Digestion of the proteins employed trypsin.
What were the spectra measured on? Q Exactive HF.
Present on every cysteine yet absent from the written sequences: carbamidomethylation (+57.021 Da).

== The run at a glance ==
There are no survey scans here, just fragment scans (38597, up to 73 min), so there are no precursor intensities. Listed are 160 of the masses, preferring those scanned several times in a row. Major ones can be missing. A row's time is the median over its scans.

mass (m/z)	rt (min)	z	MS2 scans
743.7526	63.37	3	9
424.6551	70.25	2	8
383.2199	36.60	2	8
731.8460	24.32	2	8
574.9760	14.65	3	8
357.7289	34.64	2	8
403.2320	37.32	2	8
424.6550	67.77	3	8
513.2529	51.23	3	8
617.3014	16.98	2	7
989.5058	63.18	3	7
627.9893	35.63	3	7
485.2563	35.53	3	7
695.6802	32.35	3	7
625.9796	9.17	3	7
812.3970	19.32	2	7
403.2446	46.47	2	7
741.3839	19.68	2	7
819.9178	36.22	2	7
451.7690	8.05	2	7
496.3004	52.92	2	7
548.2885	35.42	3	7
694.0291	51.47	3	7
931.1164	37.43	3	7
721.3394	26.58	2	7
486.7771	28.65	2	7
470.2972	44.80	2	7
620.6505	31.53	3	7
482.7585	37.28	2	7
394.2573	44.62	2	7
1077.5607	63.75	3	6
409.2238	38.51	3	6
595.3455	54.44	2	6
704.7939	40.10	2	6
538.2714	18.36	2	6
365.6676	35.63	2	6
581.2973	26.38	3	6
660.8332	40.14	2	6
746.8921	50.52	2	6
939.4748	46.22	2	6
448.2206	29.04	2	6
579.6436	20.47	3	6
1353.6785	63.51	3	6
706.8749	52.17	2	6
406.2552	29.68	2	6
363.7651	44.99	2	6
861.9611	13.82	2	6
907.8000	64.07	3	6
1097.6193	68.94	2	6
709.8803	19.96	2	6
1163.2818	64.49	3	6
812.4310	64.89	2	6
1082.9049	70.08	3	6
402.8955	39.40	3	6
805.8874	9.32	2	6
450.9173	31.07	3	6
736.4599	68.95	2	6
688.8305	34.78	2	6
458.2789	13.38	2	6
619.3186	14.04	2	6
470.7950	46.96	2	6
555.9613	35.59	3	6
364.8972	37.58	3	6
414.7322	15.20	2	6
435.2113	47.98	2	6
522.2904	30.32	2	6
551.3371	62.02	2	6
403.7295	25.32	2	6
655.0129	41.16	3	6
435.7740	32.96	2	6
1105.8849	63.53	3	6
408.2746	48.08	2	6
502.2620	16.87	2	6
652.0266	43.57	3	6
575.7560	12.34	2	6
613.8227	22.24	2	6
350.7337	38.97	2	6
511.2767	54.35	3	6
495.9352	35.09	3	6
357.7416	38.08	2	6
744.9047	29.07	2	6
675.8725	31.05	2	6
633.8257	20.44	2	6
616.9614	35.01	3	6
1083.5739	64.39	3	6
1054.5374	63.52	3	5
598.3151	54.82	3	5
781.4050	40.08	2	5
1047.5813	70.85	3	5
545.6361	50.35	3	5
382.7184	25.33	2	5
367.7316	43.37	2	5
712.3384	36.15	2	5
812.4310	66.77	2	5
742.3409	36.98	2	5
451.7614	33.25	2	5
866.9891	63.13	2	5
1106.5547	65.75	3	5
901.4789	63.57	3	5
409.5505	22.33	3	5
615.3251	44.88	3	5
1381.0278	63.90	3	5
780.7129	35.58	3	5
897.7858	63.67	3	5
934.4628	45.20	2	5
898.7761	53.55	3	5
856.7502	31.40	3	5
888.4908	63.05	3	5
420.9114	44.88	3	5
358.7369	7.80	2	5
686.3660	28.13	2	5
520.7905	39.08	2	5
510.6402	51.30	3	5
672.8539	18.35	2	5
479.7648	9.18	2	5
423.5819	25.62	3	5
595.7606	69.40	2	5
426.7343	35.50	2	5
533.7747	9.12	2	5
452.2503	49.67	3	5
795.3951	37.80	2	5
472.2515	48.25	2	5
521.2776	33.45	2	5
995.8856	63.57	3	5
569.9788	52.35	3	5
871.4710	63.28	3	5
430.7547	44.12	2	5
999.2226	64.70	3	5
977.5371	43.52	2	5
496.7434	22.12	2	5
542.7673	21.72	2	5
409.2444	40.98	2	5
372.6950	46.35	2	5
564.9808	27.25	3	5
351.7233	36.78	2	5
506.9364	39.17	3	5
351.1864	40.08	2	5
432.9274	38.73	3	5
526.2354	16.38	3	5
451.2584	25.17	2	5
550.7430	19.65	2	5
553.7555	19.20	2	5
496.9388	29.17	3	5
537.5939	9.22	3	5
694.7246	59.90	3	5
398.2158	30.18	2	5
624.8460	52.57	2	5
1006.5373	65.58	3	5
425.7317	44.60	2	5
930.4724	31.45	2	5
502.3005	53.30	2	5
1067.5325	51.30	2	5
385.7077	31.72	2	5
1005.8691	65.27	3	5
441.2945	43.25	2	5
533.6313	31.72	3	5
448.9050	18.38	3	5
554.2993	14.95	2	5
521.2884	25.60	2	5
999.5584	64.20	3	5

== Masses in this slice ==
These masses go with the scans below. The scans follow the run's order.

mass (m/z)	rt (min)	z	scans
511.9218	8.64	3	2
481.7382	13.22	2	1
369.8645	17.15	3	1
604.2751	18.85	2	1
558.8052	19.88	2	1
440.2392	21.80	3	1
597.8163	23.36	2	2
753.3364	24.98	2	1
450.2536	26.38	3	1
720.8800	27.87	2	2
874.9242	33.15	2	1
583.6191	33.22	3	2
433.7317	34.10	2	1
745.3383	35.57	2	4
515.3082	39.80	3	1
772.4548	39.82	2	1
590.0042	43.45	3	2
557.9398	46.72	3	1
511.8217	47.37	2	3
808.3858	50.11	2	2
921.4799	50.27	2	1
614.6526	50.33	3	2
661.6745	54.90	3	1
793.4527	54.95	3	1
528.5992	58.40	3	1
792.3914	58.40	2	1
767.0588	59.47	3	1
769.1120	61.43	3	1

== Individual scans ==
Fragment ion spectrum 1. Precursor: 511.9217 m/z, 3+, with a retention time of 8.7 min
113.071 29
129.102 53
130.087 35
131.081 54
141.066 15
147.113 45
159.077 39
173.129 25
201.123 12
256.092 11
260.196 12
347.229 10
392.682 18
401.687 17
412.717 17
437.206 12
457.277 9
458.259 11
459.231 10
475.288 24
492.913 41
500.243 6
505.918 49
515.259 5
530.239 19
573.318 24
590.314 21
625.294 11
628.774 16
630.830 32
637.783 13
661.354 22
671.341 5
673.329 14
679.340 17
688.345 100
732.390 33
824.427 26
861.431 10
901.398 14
Peaks accounted for: none made
Interpretation: unidentified

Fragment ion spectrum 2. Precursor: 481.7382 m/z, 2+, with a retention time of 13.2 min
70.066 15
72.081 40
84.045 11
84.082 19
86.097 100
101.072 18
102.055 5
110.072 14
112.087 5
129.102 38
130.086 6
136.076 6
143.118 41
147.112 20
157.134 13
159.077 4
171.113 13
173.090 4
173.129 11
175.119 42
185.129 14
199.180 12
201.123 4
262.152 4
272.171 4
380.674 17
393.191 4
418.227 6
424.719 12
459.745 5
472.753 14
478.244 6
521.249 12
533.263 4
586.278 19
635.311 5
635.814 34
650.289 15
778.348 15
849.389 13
Peaks accounted for:
m/z 84.05: E-H2O immonium
m/z 86.10: L/I immonium
m/z 101.07: Q immonium
m/z 102.06: E immonium
m/z 112.09: R-NH3 immonium
m/z 157.13: a2
m/z 175.12: y1
m/z 185.13: b2
m/z 262.15: y2
m/z 380.67: y6-H2O++
m/z 393.19: y3
m/z 521.25: y4
m/z 650.29: y5
m/z 778.35: y6
m/z 849.39: y7
Interpretation: IAQEQMSR
P(correct): 99%
Lower-ranked matches: none found

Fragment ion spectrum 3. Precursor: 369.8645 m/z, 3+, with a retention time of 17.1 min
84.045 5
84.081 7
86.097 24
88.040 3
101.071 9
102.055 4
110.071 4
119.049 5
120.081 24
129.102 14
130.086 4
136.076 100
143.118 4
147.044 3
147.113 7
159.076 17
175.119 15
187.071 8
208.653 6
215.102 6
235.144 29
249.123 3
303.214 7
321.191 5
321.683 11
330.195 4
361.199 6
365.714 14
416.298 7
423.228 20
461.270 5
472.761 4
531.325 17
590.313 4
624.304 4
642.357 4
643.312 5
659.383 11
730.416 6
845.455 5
Peaks accounted for:
m/z 84.05: Q-NH3 immonium
m/z 84.08: K-NH3 immonium
m/z 86.10: L/I immonium
m/z 88.04: D immonium
m/z 101.07: Q immonium
m/z 136.08: Y immonium
m/z 159.08: int DA-CO
m/z 175.12: y1
m/z 187.07: int DA
m/z 208.65: y3++
m/z 215.10: int VD
m/z 235.14: a2
m/z 303.21: y2
m/z 321.19: y5-H2O++
m/z 321.68: y5-NH3++
m/z 330.20: y5++
m/z 365.71: y6++
m/z 416.30: y3
m/z 423.23: y7++
m/z 472.76: y8++
m/z 531.33: y4
m/z 642.36: y5-NH3
m/z 659.38: y5
m/z 730.42: y6
m/z 845.46: y7
Interpretation: YVDAQDIKR
P(correct): 99%
Lower-ranked matches: none found

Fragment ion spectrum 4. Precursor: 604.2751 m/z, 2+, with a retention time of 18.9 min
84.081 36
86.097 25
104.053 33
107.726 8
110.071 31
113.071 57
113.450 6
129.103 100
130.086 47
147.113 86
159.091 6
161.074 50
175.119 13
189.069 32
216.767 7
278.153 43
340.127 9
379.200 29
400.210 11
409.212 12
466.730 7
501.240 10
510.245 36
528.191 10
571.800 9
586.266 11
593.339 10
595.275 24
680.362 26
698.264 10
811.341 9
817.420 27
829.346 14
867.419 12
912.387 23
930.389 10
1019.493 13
Peaks accounted for:
m/z 84.08: K-NH3 immonium
m/z 86.10: L/I immonium
m/z 104.05: M immonium
m/z 110.07: H immonium
m/z 129.10: y1-H2O
m/z 130.09: y1-NH3
m/z 147.11: y1
m/z 278.15: y2
m/z 340.13: int DHS
m/z 379.20: y3
m/z 400.21: y7-H2O++
m/z 409.21: y7++
m/z 466.73: y8++
m/z 528.19: b5
m/z 593.34: y5
m/z 595.28: precursor-H2O++
m/z 680.36: y6
m/z 698.26: b7-H2O
m/z 811.34: b8-H2O
m/z 817.42: y7
m/z 829.35: b8
m/z 912.39: b9-H2O
m/z 930.39: b9
Interpretation: GM[+15.9949]ADHSTITMK
P(correct): 95%
Lower-ranked matches: none found

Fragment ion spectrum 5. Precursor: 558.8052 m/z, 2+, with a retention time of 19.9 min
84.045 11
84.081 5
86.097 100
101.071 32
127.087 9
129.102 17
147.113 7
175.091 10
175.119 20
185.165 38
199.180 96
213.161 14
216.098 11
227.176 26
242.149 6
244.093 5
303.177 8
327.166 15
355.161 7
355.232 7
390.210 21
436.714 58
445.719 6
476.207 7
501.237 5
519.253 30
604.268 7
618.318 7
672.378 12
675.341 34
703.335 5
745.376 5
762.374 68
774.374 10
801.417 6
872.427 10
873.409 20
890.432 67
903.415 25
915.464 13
Peaks accounted for:
m/z 84.05: E-H2O immonium
m/z 86.10: L/I immonium
m/z 101.07: Q immonium
m/z 175.12: y1
m/z 199.18: a2
m/z 216.10: int QS
m/z 227.18: b2
m/z 242.15: int IQ
m/z 303.18: y3
m/z 355.23: b3
m/z 390.21: y4
m/z 436.71: y9-H2O++
m/z 445.72: y9++
m/z 501.24: y5-H2O
m/z 519.25: y5
m/z 618.32: y6
m/z 675.34: y7
m/z 762.37: y8
m/z 872.43: y9-H2O
m/z 873.41: y9-NH3
m/z 890.43: y9
Interpretation: LIQSGVESGAR
P(correct): 99%
Lower-ranked matches: none found

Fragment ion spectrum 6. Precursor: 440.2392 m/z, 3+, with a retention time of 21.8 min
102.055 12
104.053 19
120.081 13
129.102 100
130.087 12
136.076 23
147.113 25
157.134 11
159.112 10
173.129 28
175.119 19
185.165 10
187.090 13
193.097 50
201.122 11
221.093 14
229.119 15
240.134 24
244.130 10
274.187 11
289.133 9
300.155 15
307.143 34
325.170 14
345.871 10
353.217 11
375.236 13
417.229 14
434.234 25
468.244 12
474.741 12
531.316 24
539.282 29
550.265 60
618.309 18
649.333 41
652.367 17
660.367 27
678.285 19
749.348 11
Peaks accounted for:
m/z 102.06: a1
m/z 129.10: y1-H2O
m/z 130.09: y1-NH3
m/z 147.11: y1
m/z 201.12: int LD-CO
m/z 229.12: int LD
m/z 240.13: b2-H2O
m/z 244.13: int DK
m/z 289.13: y2-H2O
m/z 300.16: int LDA
m/z 307.14: y2
m/z 325.17: y5++
m/z 353.22: b3-H2O
m/z 417.23: y7++
m/z 434.23: precursor-H2O+++
m/z 468.24: b4-H2O
m/z 474.74: y8++
m/z 539.28: b5-H2O
m/z 550.27: y4
m/z 649.33: y5
m/z 652.37: b6-H2O
Interpretation: EKLDALVDKCK
P(correct): 99%
Lower-ranked matches: none found

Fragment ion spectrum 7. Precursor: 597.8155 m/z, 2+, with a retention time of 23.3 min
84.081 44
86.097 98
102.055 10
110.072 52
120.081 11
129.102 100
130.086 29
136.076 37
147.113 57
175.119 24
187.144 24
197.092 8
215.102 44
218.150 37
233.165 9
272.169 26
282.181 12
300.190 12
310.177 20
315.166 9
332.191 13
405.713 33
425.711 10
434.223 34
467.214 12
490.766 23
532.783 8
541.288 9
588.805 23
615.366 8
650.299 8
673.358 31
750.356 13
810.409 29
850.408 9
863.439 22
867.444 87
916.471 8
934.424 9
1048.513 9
Peaks accounted for:
m/z 84.08: K-NH3 immonium
m/z 86.10: L/I immonium
m/z 110.07: H immonium
m/z 129.10: y1-H2O
m/z 130.09: y1-NH3
m/z 147.11: y1
m/z 197.09: b2-H2O
m/z 215.10: b2
m/z 218.15: y2
m/z 300.19: a3
m/z 310.18: b3-H2O
m/z 315.17: y3-NH3
m/z 332.19: y3
m/z 405.71: y7++
m/z 425.71: y8-NH3++
m/z 434.22: y8++
m/z 490.77: y9++
m/z 532.78: y10-NH3++
m/z 541.29: y10++
m/z 588.81: precursor-H2O++
m/z 673.36: y6
m/z 750.36: b7
m/z 810.41: y7
m/z 850.41: y8-NH3
m/z 863.44: b8
m/z 867.44: y8
m/z 1048.51: b10
Interpretation: [+42.0106]-ATIGHNNLNAK
P(correct): 99%
Lower-ranked matches: none found

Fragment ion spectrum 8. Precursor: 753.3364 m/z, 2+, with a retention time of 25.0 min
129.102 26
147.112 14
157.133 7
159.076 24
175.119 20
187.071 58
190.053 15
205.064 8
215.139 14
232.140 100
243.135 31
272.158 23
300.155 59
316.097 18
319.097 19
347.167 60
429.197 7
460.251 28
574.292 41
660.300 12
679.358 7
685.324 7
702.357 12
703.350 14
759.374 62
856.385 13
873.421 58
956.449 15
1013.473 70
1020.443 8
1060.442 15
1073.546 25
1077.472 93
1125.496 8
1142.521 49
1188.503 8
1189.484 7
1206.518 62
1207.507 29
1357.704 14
Peaks accounted for:
m/z 159.08: a2
m/z 175.12: y1
m/z 187.07: b2
m/z 205.06: int GM[+15.9949]
m/z 215.14: int IE-CO
m/z 232.14: y2
m/z 243.14: int IE
m/z 272.16: a3
m/z 300.16: b3
m/z 347.17: y3
m/z 429.20: b4
m/z 460.25: y4
m/z 574.29: y5
m/z 660.30: y12++
m/z 685.32: y6-NH3
m/z 702.36: y6
m/z 759.37: y7
m/z 856.39: y8-NH3
m/z 873.42: y8
m/z 956.45: y9-CH4SO
m/z 1013.47: y10-CH4SO
m/z 1020.44: y9
m/z 1060.44: y10-NH3
m/z 1077.47: y10
m/z 1142.52: y11-CH4SO
m/z 1188.50: y11-H2O
m/z 1189.48: y11-NH3
m/z 1206.52: y11
Interpretation: DAIEGM[+15.9949]NGQNLDGR
P(correct): 99%
Lower-ranked matches: none found

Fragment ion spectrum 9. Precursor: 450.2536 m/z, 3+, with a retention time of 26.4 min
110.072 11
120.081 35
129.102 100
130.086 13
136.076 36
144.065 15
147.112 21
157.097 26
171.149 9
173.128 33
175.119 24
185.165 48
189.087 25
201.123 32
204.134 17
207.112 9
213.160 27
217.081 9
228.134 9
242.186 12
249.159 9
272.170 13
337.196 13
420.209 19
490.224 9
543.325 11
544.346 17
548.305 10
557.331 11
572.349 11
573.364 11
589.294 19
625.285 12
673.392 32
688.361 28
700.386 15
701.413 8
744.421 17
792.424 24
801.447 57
Peaks accounted for:
m/z 120.08: F immonium
m/z 129.10: y1-H2O
m/z 130.09: y1-NH3
m/z 147.11: y1
m/z 189.09: a2
m/z 204.13: y2
m/z 217.08: b2
m/z 420.21: y4
m/z 548.31: y5
m/z 557.33: b5
m/z 589.29: int PFKSE
m/z 792.42: y7
m/z 801.45: b7
Interpretation: DTLKVPFKSEGK
P(correct): 99%
Lower-ranked matches: none found

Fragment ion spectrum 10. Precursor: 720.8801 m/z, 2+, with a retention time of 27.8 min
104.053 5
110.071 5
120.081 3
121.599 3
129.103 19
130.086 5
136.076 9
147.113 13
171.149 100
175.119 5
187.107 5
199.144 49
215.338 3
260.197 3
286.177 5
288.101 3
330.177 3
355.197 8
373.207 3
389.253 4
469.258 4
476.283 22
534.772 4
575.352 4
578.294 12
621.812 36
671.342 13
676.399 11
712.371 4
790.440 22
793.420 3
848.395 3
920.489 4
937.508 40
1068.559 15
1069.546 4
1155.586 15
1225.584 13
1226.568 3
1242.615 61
Peaks accounted for:
m/z 104.05: M immonium
m/z 120.08: F immonium
m/z 129.10: y1-H2O
m/z 130.09: y1-NH3
m/z 147.11: y1
m/z 171.15: a2
m/z 187.11: int VS
m/z 199.14: b2
m/z 286.18: b3
m/z 330.18: int SNK
m/z 389.25: y3
m/z 469.26: y8++
m/z 476.28: y4
m/z 575.35: y5
m/z 578.29: y10++
m/z 621.81: y11++
m/z 671.34: y12++
m/z 676.40: y6
m/z 712.37: precursor-NH3++
m/z 790.44: y7
m/z 848.40: b8-H2O
m/z 920.49: y8-NH3
m/z 937.51: y8
m/z 1155.59: y10
m/z 1225.58: y11-NH3
m/z 1242.62: y11
Interpretation: VVSAM[+15.9949]FNTVSNKK
P(correct): 50%
Lower-ranked matches: VVASM[+15.9949]FNTVSNKK (prob. 25%); another sequence or form (prob. 25%)
These differ by one swap of neighbours.

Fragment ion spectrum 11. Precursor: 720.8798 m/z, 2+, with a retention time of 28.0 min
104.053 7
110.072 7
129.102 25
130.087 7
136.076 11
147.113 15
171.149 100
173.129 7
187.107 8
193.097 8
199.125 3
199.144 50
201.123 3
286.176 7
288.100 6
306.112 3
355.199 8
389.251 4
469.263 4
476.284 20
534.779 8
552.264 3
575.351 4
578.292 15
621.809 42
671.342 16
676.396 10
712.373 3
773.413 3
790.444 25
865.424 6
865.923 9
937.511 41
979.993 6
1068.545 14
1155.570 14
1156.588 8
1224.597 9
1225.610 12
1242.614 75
Peaks accounted for:
m/z 104.05: M immonium
m/z 129.10: y1-H2O
m/z 130.09: y1-NH3
m/z 147.11: y1
m/z 171.15: a2
m/z 173.13: int TV-CO
m/z 187.11: int VS
m/z 199.14: b2
m/z 201.12: int TV
m/z 288.10: int ASM[+15.9949]-H2O
m/z 306.11: int ASM[+15.9949]
m/z 389.25: y3
m/z 469.26: y8++
m/z 476.28: y4
m/z 575.35: y5
m/z 621.81: y11++
m/z 671.34: y12++
m/z 676.40: y6
m/z 712.37: precursor-NH3++
m/z 773.41: y7-NH3
m/z 790.44: y7
m/z 937.51: y8
m/z 1224.60: y11-H2O
m/z 1225.61: y11-H2O isotope
m/z 1242.61: y11
Interpretation: VVASM[+15.9949]FNTVSNKK
P(correct): 65%
Lower-ranked matches: VVSAM[+15.9949]FNTVSNKK (prob. 35%)
These differ by one swap of neighbours.

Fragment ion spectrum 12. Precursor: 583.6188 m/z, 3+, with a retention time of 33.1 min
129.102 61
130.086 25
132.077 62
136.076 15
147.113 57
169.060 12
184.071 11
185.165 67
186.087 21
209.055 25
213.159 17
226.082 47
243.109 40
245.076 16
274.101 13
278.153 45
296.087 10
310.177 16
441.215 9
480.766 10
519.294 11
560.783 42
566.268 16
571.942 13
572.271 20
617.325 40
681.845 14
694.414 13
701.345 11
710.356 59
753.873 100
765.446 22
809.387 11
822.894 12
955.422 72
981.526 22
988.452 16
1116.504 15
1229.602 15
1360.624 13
Peaks accounted for:
m/z 129.10: y1-H2O
m/z 130.09: y1-NH3
m/z 147.11: y1
m/z 226.08: b2-NH3
m/z 243.11: b2
m/z 274.10: int SGE
m/z 278.15: y2
m/z 480.77: y8++
m/z 519.29: y4
m/z 560.78: y9++
m/z 617.33: y10++
m/z 681.85: y11++
m/z 701.35: y12-H2O++
m/z 710.36: y12++
m/z 753.87: y13++
m/z 809.39: y14-NH3++
Interpretation: NQSGEICIRGDQIMK
P(correct): 99%
Lower-ranked matches: none found

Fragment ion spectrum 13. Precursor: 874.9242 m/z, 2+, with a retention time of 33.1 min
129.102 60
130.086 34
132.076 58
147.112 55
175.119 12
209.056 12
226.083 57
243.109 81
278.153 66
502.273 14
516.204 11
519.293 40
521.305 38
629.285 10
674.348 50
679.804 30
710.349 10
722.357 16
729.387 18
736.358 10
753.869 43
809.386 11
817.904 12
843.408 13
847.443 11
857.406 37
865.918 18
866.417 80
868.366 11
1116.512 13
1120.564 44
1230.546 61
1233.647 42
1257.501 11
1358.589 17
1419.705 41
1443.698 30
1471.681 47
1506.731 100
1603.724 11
The same neutral mass as scan 12, in a different charge state and at about the same time. The peaks in common include that scan's b2, y1, y2, y4, y12++ and y13++.
Peaks accounted for:
m/z 129.10: y1-H2O
m/z 130.09: y1-NH3
m/z 147.11: y1
m/z 226.08: b2-NH3
m/z 243.11: b2
m/z 278.15: y2
m/z 502.27: y4-NH3
m/z 516.20: b5
m/z 519.29: y4
m/z 629.29: b6
m/z 679.80: b12++
m/z 710.35: y12++
m/z 736.36: b13++
m/z 753.87: y13++
m/z 809.39: y14-NH3++
m/z 817.90: y14++
m/z 847.44: y7
m/z 865.92: precursor-H2O++
m/z 866.42: precursor-NH3++
m/z 1120.56: y9
m/z 1230.55: b11
m/z 1233.65: y10
m/z 1358.59: b12
m/z 1419.71: y12
m/z 1443.70: a13
m/z 1471.68: b13
m/z 1506.73: y13
Interpretation: NQSGEICIRGDQIMK
P(correct): 99%
Lower-ranked matches: none found

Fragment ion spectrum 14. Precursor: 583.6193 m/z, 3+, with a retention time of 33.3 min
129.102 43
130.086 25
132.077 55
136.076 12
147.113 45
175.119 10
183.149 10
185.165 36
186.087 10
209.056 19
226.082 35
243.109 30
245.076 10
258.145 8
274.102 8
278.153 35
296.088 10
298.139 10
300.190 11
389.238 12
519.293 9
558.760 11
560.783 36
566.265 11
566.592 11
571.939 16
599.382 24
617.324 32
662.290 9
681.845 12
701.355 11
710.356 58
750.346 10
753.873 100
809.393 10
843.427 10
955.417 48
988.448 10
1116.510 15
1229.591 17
Same precursor as scan 12 and at about the same time. Shared peaks include scan 12's y1, y2, y4, y9++, y10++, y11++, y12++ and y13++.
Peaks accounted for:
m/z 129.10: y1-H2O
m/z 130.09: y1-NH3
m/z 147.11: y1
m/z 226.08: b2-NH3
m/z 243.11: b2
m/z 274.10: int SGE
m/z 278.15: y2
m/z 519.29: y4
m/z 560.78: y9++
m/z 617.32: y10++
m/z 681.85: y11++
m/z 701.36: y12-H2O++
m/z 710.36: y12++
m/z 753.87: y13++
m/z 809.39: y14-NH3++
Interpretation: NQSGEICIRGDQIMK
P(correct): 99%
Lower-ranked matches: none found

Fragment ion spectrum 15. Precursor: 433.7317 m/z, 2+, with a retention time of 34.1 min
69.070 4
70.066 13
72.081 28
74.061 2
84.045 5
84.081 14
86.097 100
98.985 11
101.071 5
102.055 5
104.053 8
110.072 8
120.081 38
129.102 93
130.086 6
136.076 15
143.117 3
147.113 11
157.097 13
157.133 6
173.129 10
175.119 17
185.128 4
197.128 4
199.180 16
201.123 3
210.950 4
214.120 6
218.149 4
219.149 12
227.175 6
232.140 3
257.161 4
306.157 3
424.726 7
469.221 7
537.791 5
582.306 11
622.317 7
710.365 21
Peaks accounted for:
m/z 72.08: V immonium
m/z 86.10: L/I immonium
m/z 104.05: M immonium
m/z 129.10: a2
m/z 136.08: Y immonium
m/z 157.10: b2
m/z 157.13: int AL-CO
m/z 175.12: y1
m/z 185.13: int AL
m/z 214.12: b3
m/z 306.16: y2
m/z 424.73: precursor-H2O++
m/z 469.22: y3
m/z 582.31: y4
m/z 710.37: y6
Interpretation: GVGALYMR
P(correct): 99%
Lower-ranked matches: none found

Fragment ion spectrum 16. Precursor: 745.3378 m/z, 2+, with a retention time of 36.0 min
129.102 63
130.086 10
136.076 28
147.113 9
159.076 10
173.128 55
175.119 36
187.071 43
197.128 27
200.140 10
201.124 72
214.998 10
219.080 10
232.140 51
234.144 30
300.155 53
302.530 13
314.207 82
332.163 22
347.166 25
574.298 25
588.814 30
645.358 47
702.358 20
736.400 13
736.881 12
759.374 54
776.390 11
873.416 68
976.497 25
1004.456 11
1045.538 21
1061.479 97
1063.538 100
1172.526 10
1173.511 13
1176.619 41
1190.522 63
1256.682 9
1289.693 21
Relative to scan 8, the neutral mass is about 16.00 Da lighter. Shared peaks include that scan's b3, y1, y2, y3, y5, y6, y7 and y8. Shifted by that mass: that scan's y9 to 1004.46, y10 to 1061.48, y11 to 1190.52.
Peaks accounted for:
m/z 159.08: a2
m/z 175.12: y1
m/z 187.07: b2
m/z 232.14: y2
m/z 300.16: b3
m/z 347.17: y3
m/z 574.30: y5
m/z 702.36: y6
m/z 759.37: y7
m/z 873.42: y8
m/z 1004.46: y9
m/z 1061.48: y10
m/z 1190.52: y11
Interpretation: DAIEGMNGQNLDGR
P(correct): 99%
Lower-ranked matches: none found

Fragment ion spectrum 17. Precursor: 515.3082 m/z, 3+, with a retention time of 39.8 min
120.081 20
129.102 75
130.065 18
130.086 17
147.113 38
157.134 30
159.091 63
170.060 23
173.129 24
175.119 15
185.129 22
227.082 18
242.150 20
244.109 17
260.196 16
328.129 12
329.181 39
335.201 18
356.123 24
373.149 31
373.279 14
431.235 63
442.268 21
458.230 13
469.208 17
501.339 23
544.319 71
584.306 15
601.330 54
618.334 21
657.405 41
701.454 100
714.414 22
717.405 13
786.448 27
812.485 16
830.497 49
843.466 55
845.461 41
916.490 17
Peaks accounted for:
m/z 129.10: y1-H2O
m/z 130.09: y1-NH3
m/z 147.11: y1
m/z 260.20: y2
m/z 329.18: int TNL
m/z 373.28: y3
m/z 442.27: int SIQI
m/z 501.34: y4
m/z 584.31: b6-NH3
m/z 601.33: b6
m/z 701.45: y6
m/z 714.41: b7
m/z 812.49: y7-H2O
m/z 830.50: y7
Interpretation: LKGSTNLESIQIIK
P(correct): 99%
Lower-ranked matches: none found

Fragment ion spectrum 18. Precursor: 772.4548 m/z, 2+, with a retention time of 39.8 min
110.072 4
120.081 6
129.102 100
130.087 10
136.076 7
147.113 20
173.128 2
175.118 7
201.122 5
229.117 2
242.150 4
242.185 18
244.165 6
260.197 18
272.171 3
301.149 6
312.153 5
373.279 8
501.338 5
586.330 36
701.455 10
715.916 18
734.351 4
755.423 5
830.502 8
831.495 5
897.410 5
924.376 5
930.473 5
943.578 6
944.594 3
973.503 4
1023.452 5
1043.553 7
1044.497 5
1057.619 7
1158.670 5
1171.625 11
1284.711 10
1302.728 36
The same neutral mass as scan 17, at another charge and at about the same time. Recurring here: scan 17's y1, y2, y3, y4, y6 and y7.
Peaks accounted for:
m/z 129.10: y1-H2O
m/z 130.09: y1-NH3
m/z 147.11: y1
m/z 173.13: int SI-CO
m/z 201.12: int SI
m/z 242.15: int IQ
m/z 242.19: b2
m/z 260.20: y2
m/z 373.28: y3
m/z 501.34: y4
m/z 586.33: b11++
m/z 701.46: y6
m/z 715.92: y13++
m/z 830.50: y7
m/z 930.47: b9
m/z 943.58: y8
m/z 1043.55: b10
m/z 1057.62: y9
m/z 1158.67: y10
m/z 1171.63: b11
m/z 1284.71: b12
m/z 1302.73: y12
Interpretation: LKGSTNLESIQIIK
P(correct): 99%
Lower-ranked matches: none found

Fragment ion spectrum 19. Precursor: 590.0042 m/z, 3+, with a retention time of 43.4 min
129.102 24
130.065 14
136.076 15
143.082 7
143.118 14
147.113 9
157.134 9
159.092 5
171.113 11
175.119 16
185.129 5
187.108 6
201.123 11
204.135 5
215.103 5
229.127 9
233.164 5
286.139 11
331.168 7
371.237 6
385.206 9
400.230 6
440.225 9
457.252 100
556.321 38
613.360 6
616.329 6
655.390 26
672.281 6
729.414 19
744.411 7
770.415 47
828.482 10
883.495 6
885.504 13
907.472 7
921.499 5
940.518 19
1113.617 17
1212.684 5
Peaks accounted for:
m/z 143.12: int GI-CO
m/z 171.11: int GI
m/z 175.12: y1
m/z 187.11: int DV-CO
m/z 215.10: int DV
m/z 229.13: y4++
m/z 286.14: int GLD
m/z 385.21: int VGLD
m/z 440.23: y4-NH3
m/z 457.25: y4
m/z 556.32: y5
m/z 616.33: b6
m/z 655.39: y6
m/z 729.41: b7
m/z 770.42: y7
m/z 828.48: b8
m/z 883.50: y8
m/z 885.50: b9
m/z 940.52: y9
m/z 1113.62: b11
m/z 1212.68: b12
Interpretation: VKETTGIVGLDVVPNAR
P(correct): 98%
Lower-ranked matches: none found

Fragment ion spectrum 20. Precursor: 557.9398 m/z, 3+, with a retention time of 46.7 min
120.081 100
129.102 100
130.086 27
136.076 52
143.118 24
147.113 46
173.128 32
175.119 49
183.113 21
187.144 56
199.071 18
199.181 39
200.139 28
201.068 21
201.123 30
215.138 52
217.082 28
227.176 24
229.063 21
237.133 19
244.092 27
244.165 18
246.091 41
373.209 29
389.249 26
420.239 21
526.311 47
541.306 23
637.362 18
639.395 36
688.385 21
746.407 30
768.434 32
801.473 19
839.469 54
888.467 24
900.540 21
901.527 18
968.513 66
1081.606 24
Peaks accounted for:
m/z 175.12: y1
m/z 229.06: b2-NH3
m/z 246.09: b2
m/z 389.25: y3
m/z 420.24: y7++
m/z 526.31: y4
m/z 541.31: y9++
m/z 639.40: y5
m/z 768.43: y6
m/z 839.47: y7
m/z 968.51: y8
m/z 1081.61: y9
Interpretation: MNESEIEAEIHTLR
P(correct): 99%
Lower-ranked matches: none found

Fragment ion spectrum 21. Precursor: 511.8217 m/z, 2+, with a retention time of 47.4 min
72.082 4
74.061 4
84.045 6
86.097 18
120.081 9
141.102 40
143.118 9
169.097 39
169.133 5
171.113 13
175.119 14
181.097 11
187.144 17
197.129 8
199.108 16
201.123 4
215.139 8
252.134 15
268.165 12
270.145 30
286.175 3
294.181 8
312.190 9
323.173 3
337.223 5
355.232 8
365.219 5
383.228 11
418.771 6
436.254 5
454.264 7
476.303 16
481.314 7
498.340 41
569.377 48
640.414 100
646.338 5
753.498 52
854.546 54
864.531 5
Peaks accounted for:
m/z 74.06: T immonium
m/z 86.10: L/I immonium
m/z 141.10: a2
m/z 169.10: b2
m/z 171.11: int PT-CO
m/z 175.12: y1
m/z 181.10: int PT-H2O
m/z 187.14: int TL-CO
m/z 197.13: int TL-H2O
m/z 199.11: int PT
m/z 215.14: int TL
m/z 252.13: b3-H2O
m/z 268.17: int TLA-H2O
m/z 270.15: b3
m/z 286.18: int TLA
m/z 294.18: int PTL-H2O
m/z 312.19: int PTL
m/z 355.23: a4
m/z 365.22: b4-H2O
m/z 383.23: b4
m/z 418.77: y8-H2O++
m/z 436.25: b5-H2O
m/z 454.26: b5
m/z 476.30: y9++
m/z 481.31: y4-NH3
m/z 498.34: y4
m/z 569.38: y5
m/z 640.41: y6
m/z 753.50: y7
m/z 854.55: y8
Interpretation: APTLAAPLLR
P(correct): 99%
Lower-ranked matches: none found

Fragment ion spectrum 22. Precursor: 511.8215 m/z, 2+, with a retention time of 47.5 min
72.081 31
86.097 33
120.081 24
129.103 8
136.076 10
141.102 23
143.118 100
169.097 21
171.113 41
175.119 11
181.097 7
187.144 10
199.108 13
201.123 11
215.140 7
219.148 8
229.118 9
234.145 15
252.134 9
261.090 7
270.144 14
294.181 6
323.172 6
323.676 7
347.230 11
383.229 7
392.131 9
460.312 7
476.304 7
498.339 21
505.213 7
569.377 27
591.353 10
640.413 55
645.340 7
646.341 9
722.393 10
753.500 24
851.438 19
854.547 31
Same precursor as scan 21 and at about the same time. Shared peaks include scan 21's b4, y1, y4, y5, y6, y7, y8 and y9++.
Peaks accounted for:
m/z 86.10: L/I immonium
m/z 141.10: a2
m/z 169.10: b2
m/z 171.11: int PT-CO
m/z 175.12: y1
m/z 181.10: int PT-H2O
m/z 187.14: int TL-CO
m/z 199.11: int PT
m/z 215.14: int TL
m/z 252.13: b3-H2O
m/z 270.14: b3
m/z 383.23: b4
m/z 476.30: y9++
m/z 498.34: y4
m/z 569.38: y5
m/z 640.41: y6
m/z 753.50: y7
m/z 854.55: y8
Interpretation: APTLAAPLLR
P(correct): 99%
Lower-ranked matches: none found

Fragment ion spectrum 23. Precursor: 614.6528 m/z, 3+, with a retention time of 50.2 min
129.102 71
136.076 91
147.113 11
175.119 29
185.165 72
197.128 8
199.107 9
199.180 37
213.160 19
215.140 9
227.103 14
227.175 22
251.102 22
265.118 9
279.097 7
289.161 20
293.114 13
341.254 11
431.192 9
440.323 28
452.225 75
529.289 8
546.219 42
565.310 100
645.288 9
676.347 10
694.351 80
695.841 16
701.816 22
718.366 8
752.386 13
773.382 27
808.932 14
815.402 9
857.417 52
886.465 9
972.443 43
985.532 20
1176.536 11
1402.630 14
Peaks accounted for:
m/z 136.08: Y immonium
m/z 175.12: y1
m/z 185.17: a2
m/z 197.13: int VP
m/z 199.11: int PE-CO
m/z 213.16: b2
m/z 227.10: int PE
m/z 251.10: int DY-CO
m/z 265.12: int YE-CO
m/z 279.10: int DY
m/z 289.16: y2
m/z 293.11: int YE
m/z 341.25: b3
m/z 431.19: int PEGF
m/z 440.32: b4
m/z 452.23: y3
m/z 546.22: int PEGFD
m/z 565.31: y4
m/z 676.35: y5-H2O
m/z 694.35: y5
m/z 701.82: y11++
m/z 815.40: y13++
m/z 857.42: y6
m/z 972.44: y7
m/z 985.53: b9
m/z 1176.54: y9
m/z 1402.63: y11
Interpretation: VIKVPEGFDYELYNR
P(correct): 99%
Lower-ranked matches: none found

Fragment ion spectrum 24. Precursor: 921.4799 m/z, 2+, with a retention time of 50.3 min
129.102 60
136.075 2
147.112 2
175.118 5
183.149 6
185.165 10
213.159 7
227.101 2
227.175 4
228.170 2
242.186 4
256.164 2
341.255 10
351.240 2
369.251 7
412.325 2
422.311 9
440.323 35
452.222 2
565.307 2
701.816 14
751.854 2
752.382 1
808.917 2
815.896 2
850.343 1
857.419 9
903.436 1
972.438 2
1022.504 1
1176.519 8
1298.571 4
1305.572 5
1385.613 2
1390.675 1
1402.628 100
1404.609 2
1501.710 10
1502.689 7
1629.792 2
Same neutral mass as scan 23, in a different charge state and at about the same time. The peaks in common include that scan's y1, y3, y4, y6, y7, y9, y11 and y11++.
Peaks accounted for:
m/z 136.08: Y immonium
m/z 175.12: y1
m/z 185.17: a2
m/z 213.16: b2
m/z 227.10: int PE
m/z 228.17: int KV
m/z 242.19: int IK
m/z 341.26: b3
m/z 412.33: a4
m/z 422.31: b4-H2O
m/z 440.32: b4
m/z 452.22: y3
m/z 565.31: y4
m/z 701.82: y11++
m/z 857.42: y6
m/z 972.44: y7
m/z 1176.52: y9
m/z 1305.57: y10
m/z 1385.61: y11-NH3
m/z 1402.63: y11
m/z 1501.71: y12
m/z 1629.79: y13
Interpretation: VIKVPEGFDYELYNR
P(correct): 99%
Lower-ranked matches: none found

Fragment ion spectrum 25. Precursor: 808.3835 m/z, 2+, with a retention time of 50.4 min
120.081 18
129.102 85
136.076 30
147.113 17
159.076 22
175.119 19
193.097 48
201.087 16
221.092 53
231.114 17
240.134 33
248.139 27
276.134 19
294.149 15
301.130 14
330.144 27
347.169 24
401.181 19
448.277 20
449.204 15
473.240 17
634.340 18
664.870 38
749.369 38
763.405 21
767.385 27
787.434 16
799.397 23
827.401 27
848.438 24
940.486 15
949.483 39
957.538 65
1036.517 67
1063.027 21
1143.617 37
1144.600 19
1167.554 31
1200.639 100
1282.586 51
Peaks accounted for:
m/z 120.08: F immonium
m/z 129.10: y1-H2O
m/z 147.11: y1
m/z 248.14: a2
m/z 276.13: b2
m/z 294.15: y2
m/z 330.14: b3-NH3
m/z 347.17: b3
m/z 401.18: b4-NH3
m/z 763.41: y7-CH4SO
m/z 827.40: y7
m/z 940.49: y8
Interpretation: QFAAEEISSM[+15.9949]VLM[+15.9949]K
P(correct): 90%
Lower-ranked matches: none found

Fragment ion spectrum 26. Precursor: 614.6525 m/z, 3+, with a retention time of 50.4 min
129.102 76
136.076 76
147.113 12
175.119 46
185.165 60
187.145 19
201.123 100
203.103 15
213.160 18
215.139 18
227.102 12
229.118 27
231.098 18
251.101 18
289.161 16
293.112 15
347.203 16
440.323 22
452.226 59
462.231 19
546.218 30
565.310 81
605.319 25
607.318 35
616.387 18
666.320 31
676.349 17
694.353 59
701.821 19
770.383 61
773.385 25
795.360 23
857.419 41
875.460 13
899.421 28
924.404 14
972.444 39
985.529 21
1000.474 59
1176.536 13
Same precursor as scan 23 and at about the same time. Shared peaks include that scan's y2, y3, y4, y5, y6, y7, y9 and y11++.
Peaks accounted for:
m/z 136.08: Y immonium
m/z 175.12: y1
m/z 185.17: a2
m/z 213.16: b2
m/z 227.10: int PE
m/z 289.16: y2
m/z 293.11: int YE
m/z 440.32: b4
m/z 452.23: y3
m/z 546.22: int PEGFD
m/z 565.31: y4
m/z 676.35: y5-H2O
m/z 694.35: y5
m/z 701.82: y11++
m/z 857.42: y6
m/z 972.44: y7
m/z 985.53: b9
m/z 1176.54: y9
Interpretation: VIKVPEGFDYELYNR
P(correct): 99%
Lower-ranked matches: none found

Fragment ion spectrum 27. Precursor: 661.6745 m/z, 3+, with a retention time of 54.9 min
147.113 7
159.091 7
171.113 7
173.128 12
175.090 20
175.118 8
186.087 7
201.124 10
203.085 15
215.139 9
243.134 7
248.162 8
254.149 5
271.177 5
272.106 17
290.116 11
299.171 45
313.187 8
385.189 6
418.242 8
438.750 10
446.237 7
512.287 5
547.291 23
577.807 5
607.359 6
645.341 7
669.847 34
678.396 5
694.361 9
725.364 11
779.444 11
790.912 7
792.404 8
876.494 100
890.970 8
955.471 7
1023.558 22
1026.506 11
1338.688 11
Peaks accounted for:
m/z 147.11: y1
m/z 173.13: int SI-CO
m/z 175.09: a2
m/z 186.09: int AN
m/z 201.12: int SI
m/z 203.09: b2
m/z 215.14: int LE-CO
m/z 243.13: int LE
m/z 248.16: y2
m/z 272.11: b3-H2O
m/z 290.12: b3
m/z 313.19: int PSK
m/z 385.19: b4-H2O
m/z 547.29: y5
m/z 577.81: y10++
m/z 645.34: int PSKANF
m/z 669.85: y12++
m/z 694.36: y6
m/z 725.36: y13-H2O++
m/z 790.91: y14++
m/z 890.97: y16++
m/z 955.47: y8
m/z 1026.51: y9
m/z 1338.69: y12
Interpretation: MASILEPSKANFFPAMTK
P(correct): 99%
Lower-ranked matches: none found

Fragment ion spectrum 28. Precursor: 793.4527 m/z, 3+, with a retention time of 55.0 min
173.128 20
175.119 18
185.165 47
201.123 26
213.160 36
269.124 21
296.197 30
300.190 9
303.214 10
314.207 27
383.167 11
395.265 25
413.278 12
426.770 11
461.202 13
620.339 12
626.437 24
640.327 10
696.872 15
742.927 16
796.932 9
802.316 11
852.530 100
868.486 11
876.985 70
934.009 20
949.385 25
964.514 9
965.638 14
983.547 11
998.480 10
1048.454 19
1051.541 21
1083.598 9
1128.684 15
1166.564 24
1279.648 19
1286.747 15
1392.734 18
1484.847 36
Peaks accounted for: none made
Interpretation: no reliable match

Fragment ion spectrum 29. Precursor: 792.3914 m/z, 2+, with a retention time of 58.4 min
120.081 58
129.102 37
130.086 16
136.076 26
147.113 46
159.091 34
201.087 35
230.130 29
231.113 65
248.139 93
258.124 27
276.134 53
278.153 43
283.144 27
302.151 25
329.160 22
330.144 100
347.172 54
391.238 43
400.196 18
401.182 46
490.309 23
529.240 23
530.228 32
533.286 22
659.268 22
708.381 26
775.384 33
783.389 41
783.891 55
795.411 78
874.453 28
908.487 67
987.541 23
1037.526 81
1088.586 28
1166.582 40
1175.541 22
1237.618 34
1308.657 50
Against scan 25, this peptide measures about 31.98 Da lighter. Recurring here: scan 25's b2, b3 and y1. Moved by the same mass: that scan's y7 to 795.41, y8 to 908.49.
Peaks accounted for:
m/z 120.08: F immonium
m/z 129.10: y1-H2O
m/z 130.09: y1-NH3
m/z 147.11: y1
m/z 201.09: int AE
m/z 248.14: a2
m/z 258.12: b2-H2O
m/z 276.13: b2
m/z 278.15: y2
m/z 329.16: b3-H2O
m/z 330.14: b3-NH3
m/z 347.17: b3
m/z 391.24: y3
m/z 400.20: b4-H2O
m/z 401.18: b4-NH3
m/z 490.31: y4
m/z 529.24: b5-H2O
m/z 530.23: b5-NH3
m/z 659.27: b6-NH3
m/z 708.38: y6
m/z 783.39: precursor-H2O++
m/z 783.89: precursor-NH3++
m/z 795.41: y7
m/z 908.49: y8
m/z 1037.53: y9
m/z 1166.58: y10
m/z 1175.54: b11-H2O
m/z 1237.62: y11
m/z 1308.66: y12
Interpretation: QFAAEEISSMVLMK
P(correct): 99%
Lower-ranked matches: none found

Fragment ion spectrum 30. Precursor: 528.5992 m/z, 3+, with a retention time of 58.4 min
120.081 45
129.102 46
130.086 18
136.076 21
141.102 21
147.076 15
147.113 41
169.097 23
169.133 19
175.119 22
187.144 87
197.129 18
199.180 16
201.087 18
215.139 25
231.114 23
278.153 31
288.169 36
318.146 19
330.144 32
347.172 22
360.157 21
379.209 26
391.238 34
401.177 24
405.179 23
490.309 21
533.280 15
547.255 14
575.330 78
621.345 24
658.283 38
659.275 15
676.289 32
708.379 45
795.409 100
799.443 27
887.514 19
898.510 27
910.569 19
Same neutral mass as scan 29, in a different charge state and at about the same time. The peaks in common include scan 29's b3, y1, y2, y3, y4, y6 and y7.
Peaks accounted for:
m/z 120.08: F immonium
m/z 129.10: y1-H2O
m/z 130.09: y1-NH3
m/z 147.11: y1
m/z 201.09: int AE
m/z 278.15: y2
m/z 318.15: int SMV
m/z 330.14: b3-NH3
m/z 347.17: b3
m/z 391.24: y3
m/z 401.18: b4-NH3
m/z 405.18: int SSMV
m/z 490.31: y4
m/z 547.26: b5
m/z 621.35: y5
m/z 658.28: b6-H2O
m/z 659.28: b6-NH3
m/z 676.29: b6
m/z 708.38: y6
m/z 795.41: y7
Interpretation: QFAAEEISSMVLMK
P(correct): 99%
Lower-ranked matches: none found

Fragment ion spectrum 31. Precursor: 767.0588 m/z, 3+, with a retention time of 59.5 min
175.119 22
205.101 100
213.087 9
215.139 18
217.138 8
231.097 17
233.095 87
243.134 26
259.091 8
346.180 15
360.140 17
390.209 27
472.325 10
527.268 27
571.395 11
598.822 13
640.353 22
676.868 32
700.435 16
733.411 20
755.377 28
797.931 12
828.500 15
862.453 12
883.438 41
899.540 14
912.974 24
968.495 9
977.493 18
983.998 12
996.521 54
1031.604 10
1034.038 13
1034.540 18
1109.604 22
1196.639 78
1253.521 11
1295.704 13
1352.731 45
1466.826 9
Peaks accounted for:
m/z 175.12: y1
m/z 205.10: a2
m/z 213.09: int ET-H2O
m/z 215.14: int LE-CO
m/z 231.10: int ET
m/z 233.10: b2
m/z 243.13: int LE
m/z 259.09: int EE
m/z 346.18: b3
m/z 360.14: int ETE
m/z 390.21: y3
m/z 527.27: y4
m/z 598.82: y10++
m/z 640.35: y5
m/z 676.87: y12++
m/z 733.41: y13++
m/z 755.38: y6
m/z 797.93: y14++
m/z 862.45: y15++
m/z 883.44: y7
m/z 912.97: y16++
m/z 968.50: y17-H2O++
m/z 977.49: y17++
m/z 996.52: y8
m/z 1034.04: y18++
m/z 1034.54: y18++ isotope
m/z 1109.60: y9
m/z 1196.64: y10
m/z 1295.70: y11
m/z 1352.73: y12
Interpretation: TMLETEELGVSILQDLHSQR
P(correct): 99%
Lower-ranked matches: none found

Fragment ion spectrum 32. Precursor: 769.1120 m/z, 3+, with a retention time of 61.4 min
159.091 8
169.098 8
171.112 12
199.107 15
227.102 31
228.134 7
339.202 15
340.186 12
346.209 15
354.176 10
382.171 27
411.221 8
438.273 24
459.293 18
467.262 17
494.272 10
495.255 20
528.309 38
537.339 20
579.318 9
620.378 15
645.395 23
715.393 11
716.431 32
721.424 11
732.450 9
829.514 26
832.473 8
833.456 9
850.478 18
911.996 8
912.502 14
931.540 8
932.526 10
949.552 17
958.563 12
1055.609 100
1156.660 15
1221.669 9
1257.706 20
Peaks accounted for:
m/z 171.11: b2
m/z 199.11: int TP
m/z 227.10: int PE
m/z 228.13: b3
m/z 339.20: int PLGA
m/z 340.19: int PEI
m/z 346.21: y3
m/z 382.17: b5-NH3
m/z 411.22: int PEIA
m/z 438.27: int PLGAV
m/z 459.29: y4
m/z 494.27: b6-H2O
m/z 495.26: b6-NH3
m/z 528.31: y10++
m/z 537.34: int PLGAVV
m/z 645.40: y6
m/z 716.43: y7
m/z 829.51: y8
m/z 832.47: b10-H2O
m/z 833.46: b10-NH3
m/z 850.48: b10
m/z 931.54: b11-H2O
m/z 932.53: b11-NH3
m/z 949.55: b11
m/z 958.56: y9
m/z 1055.61: y10
m/z 1156.66: y11
m/z 1257.71: y12
Interpretation: GIGNGLPLGAVVTTPEIASVLAQK
P(correct): 99%
Lower-ranked matches: none found

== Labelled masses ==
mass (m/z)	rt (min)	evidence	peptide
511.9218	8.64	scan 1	unknown
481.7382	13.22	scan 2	IAQEQMSR
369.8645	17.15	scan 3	YVDAQDIKR
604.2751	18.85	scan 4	GM[+15.9949]ADHSTITMK
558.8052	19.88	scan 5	LIQSGVESGAR
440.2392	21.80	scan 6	EKLDALVDKCK
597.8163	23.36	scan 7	[+42.0106]-ATIGHNNLNAK
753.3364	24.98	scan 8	DAIEGM[+15.9949]NGQNLDGR
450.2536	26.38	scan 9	DTLKVPFKSEGK
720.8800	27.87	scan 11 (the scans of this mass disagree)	VVASM[+15.9949]FNTVSNKK (uncertain)
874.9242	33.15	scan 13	NQSGEICIRGDQIMK
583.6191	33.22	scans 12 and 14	NQSGEICIRGDQIMK
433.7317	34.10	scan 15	GVGALYMR
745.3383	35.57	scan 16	DAIEGMNGQNLDGR
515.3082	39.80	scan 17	LKGSTNLESIQIIK
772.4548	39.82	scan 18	LKGSTNLESIQIIK
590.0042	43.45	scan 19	VKETTGIVGLDVVPNAR
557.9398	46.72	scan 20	MNESEIEAEIHTLR
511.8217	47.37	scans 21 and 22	APTLAAPLLR
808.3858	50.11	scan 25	QFAAEEISSM[+15.9949]VLM[+15.9949]K
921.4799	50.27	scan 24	VIKVPEGFDYELYNR
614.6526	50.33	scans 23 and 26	VIKVPEGFDYELYNR
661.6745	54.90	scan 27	MASILEPSKANFFPAMTK
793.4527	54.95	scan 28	unknown
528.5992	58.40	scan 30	QFAAEEISSMVLMK
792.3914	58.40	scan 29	QFAAEEISSMVLMK
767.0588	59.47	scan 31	TMLETEELGVSILQDLHSQR
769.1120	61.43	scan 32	GIGNGLPLGAVVTTPEIASVLAQK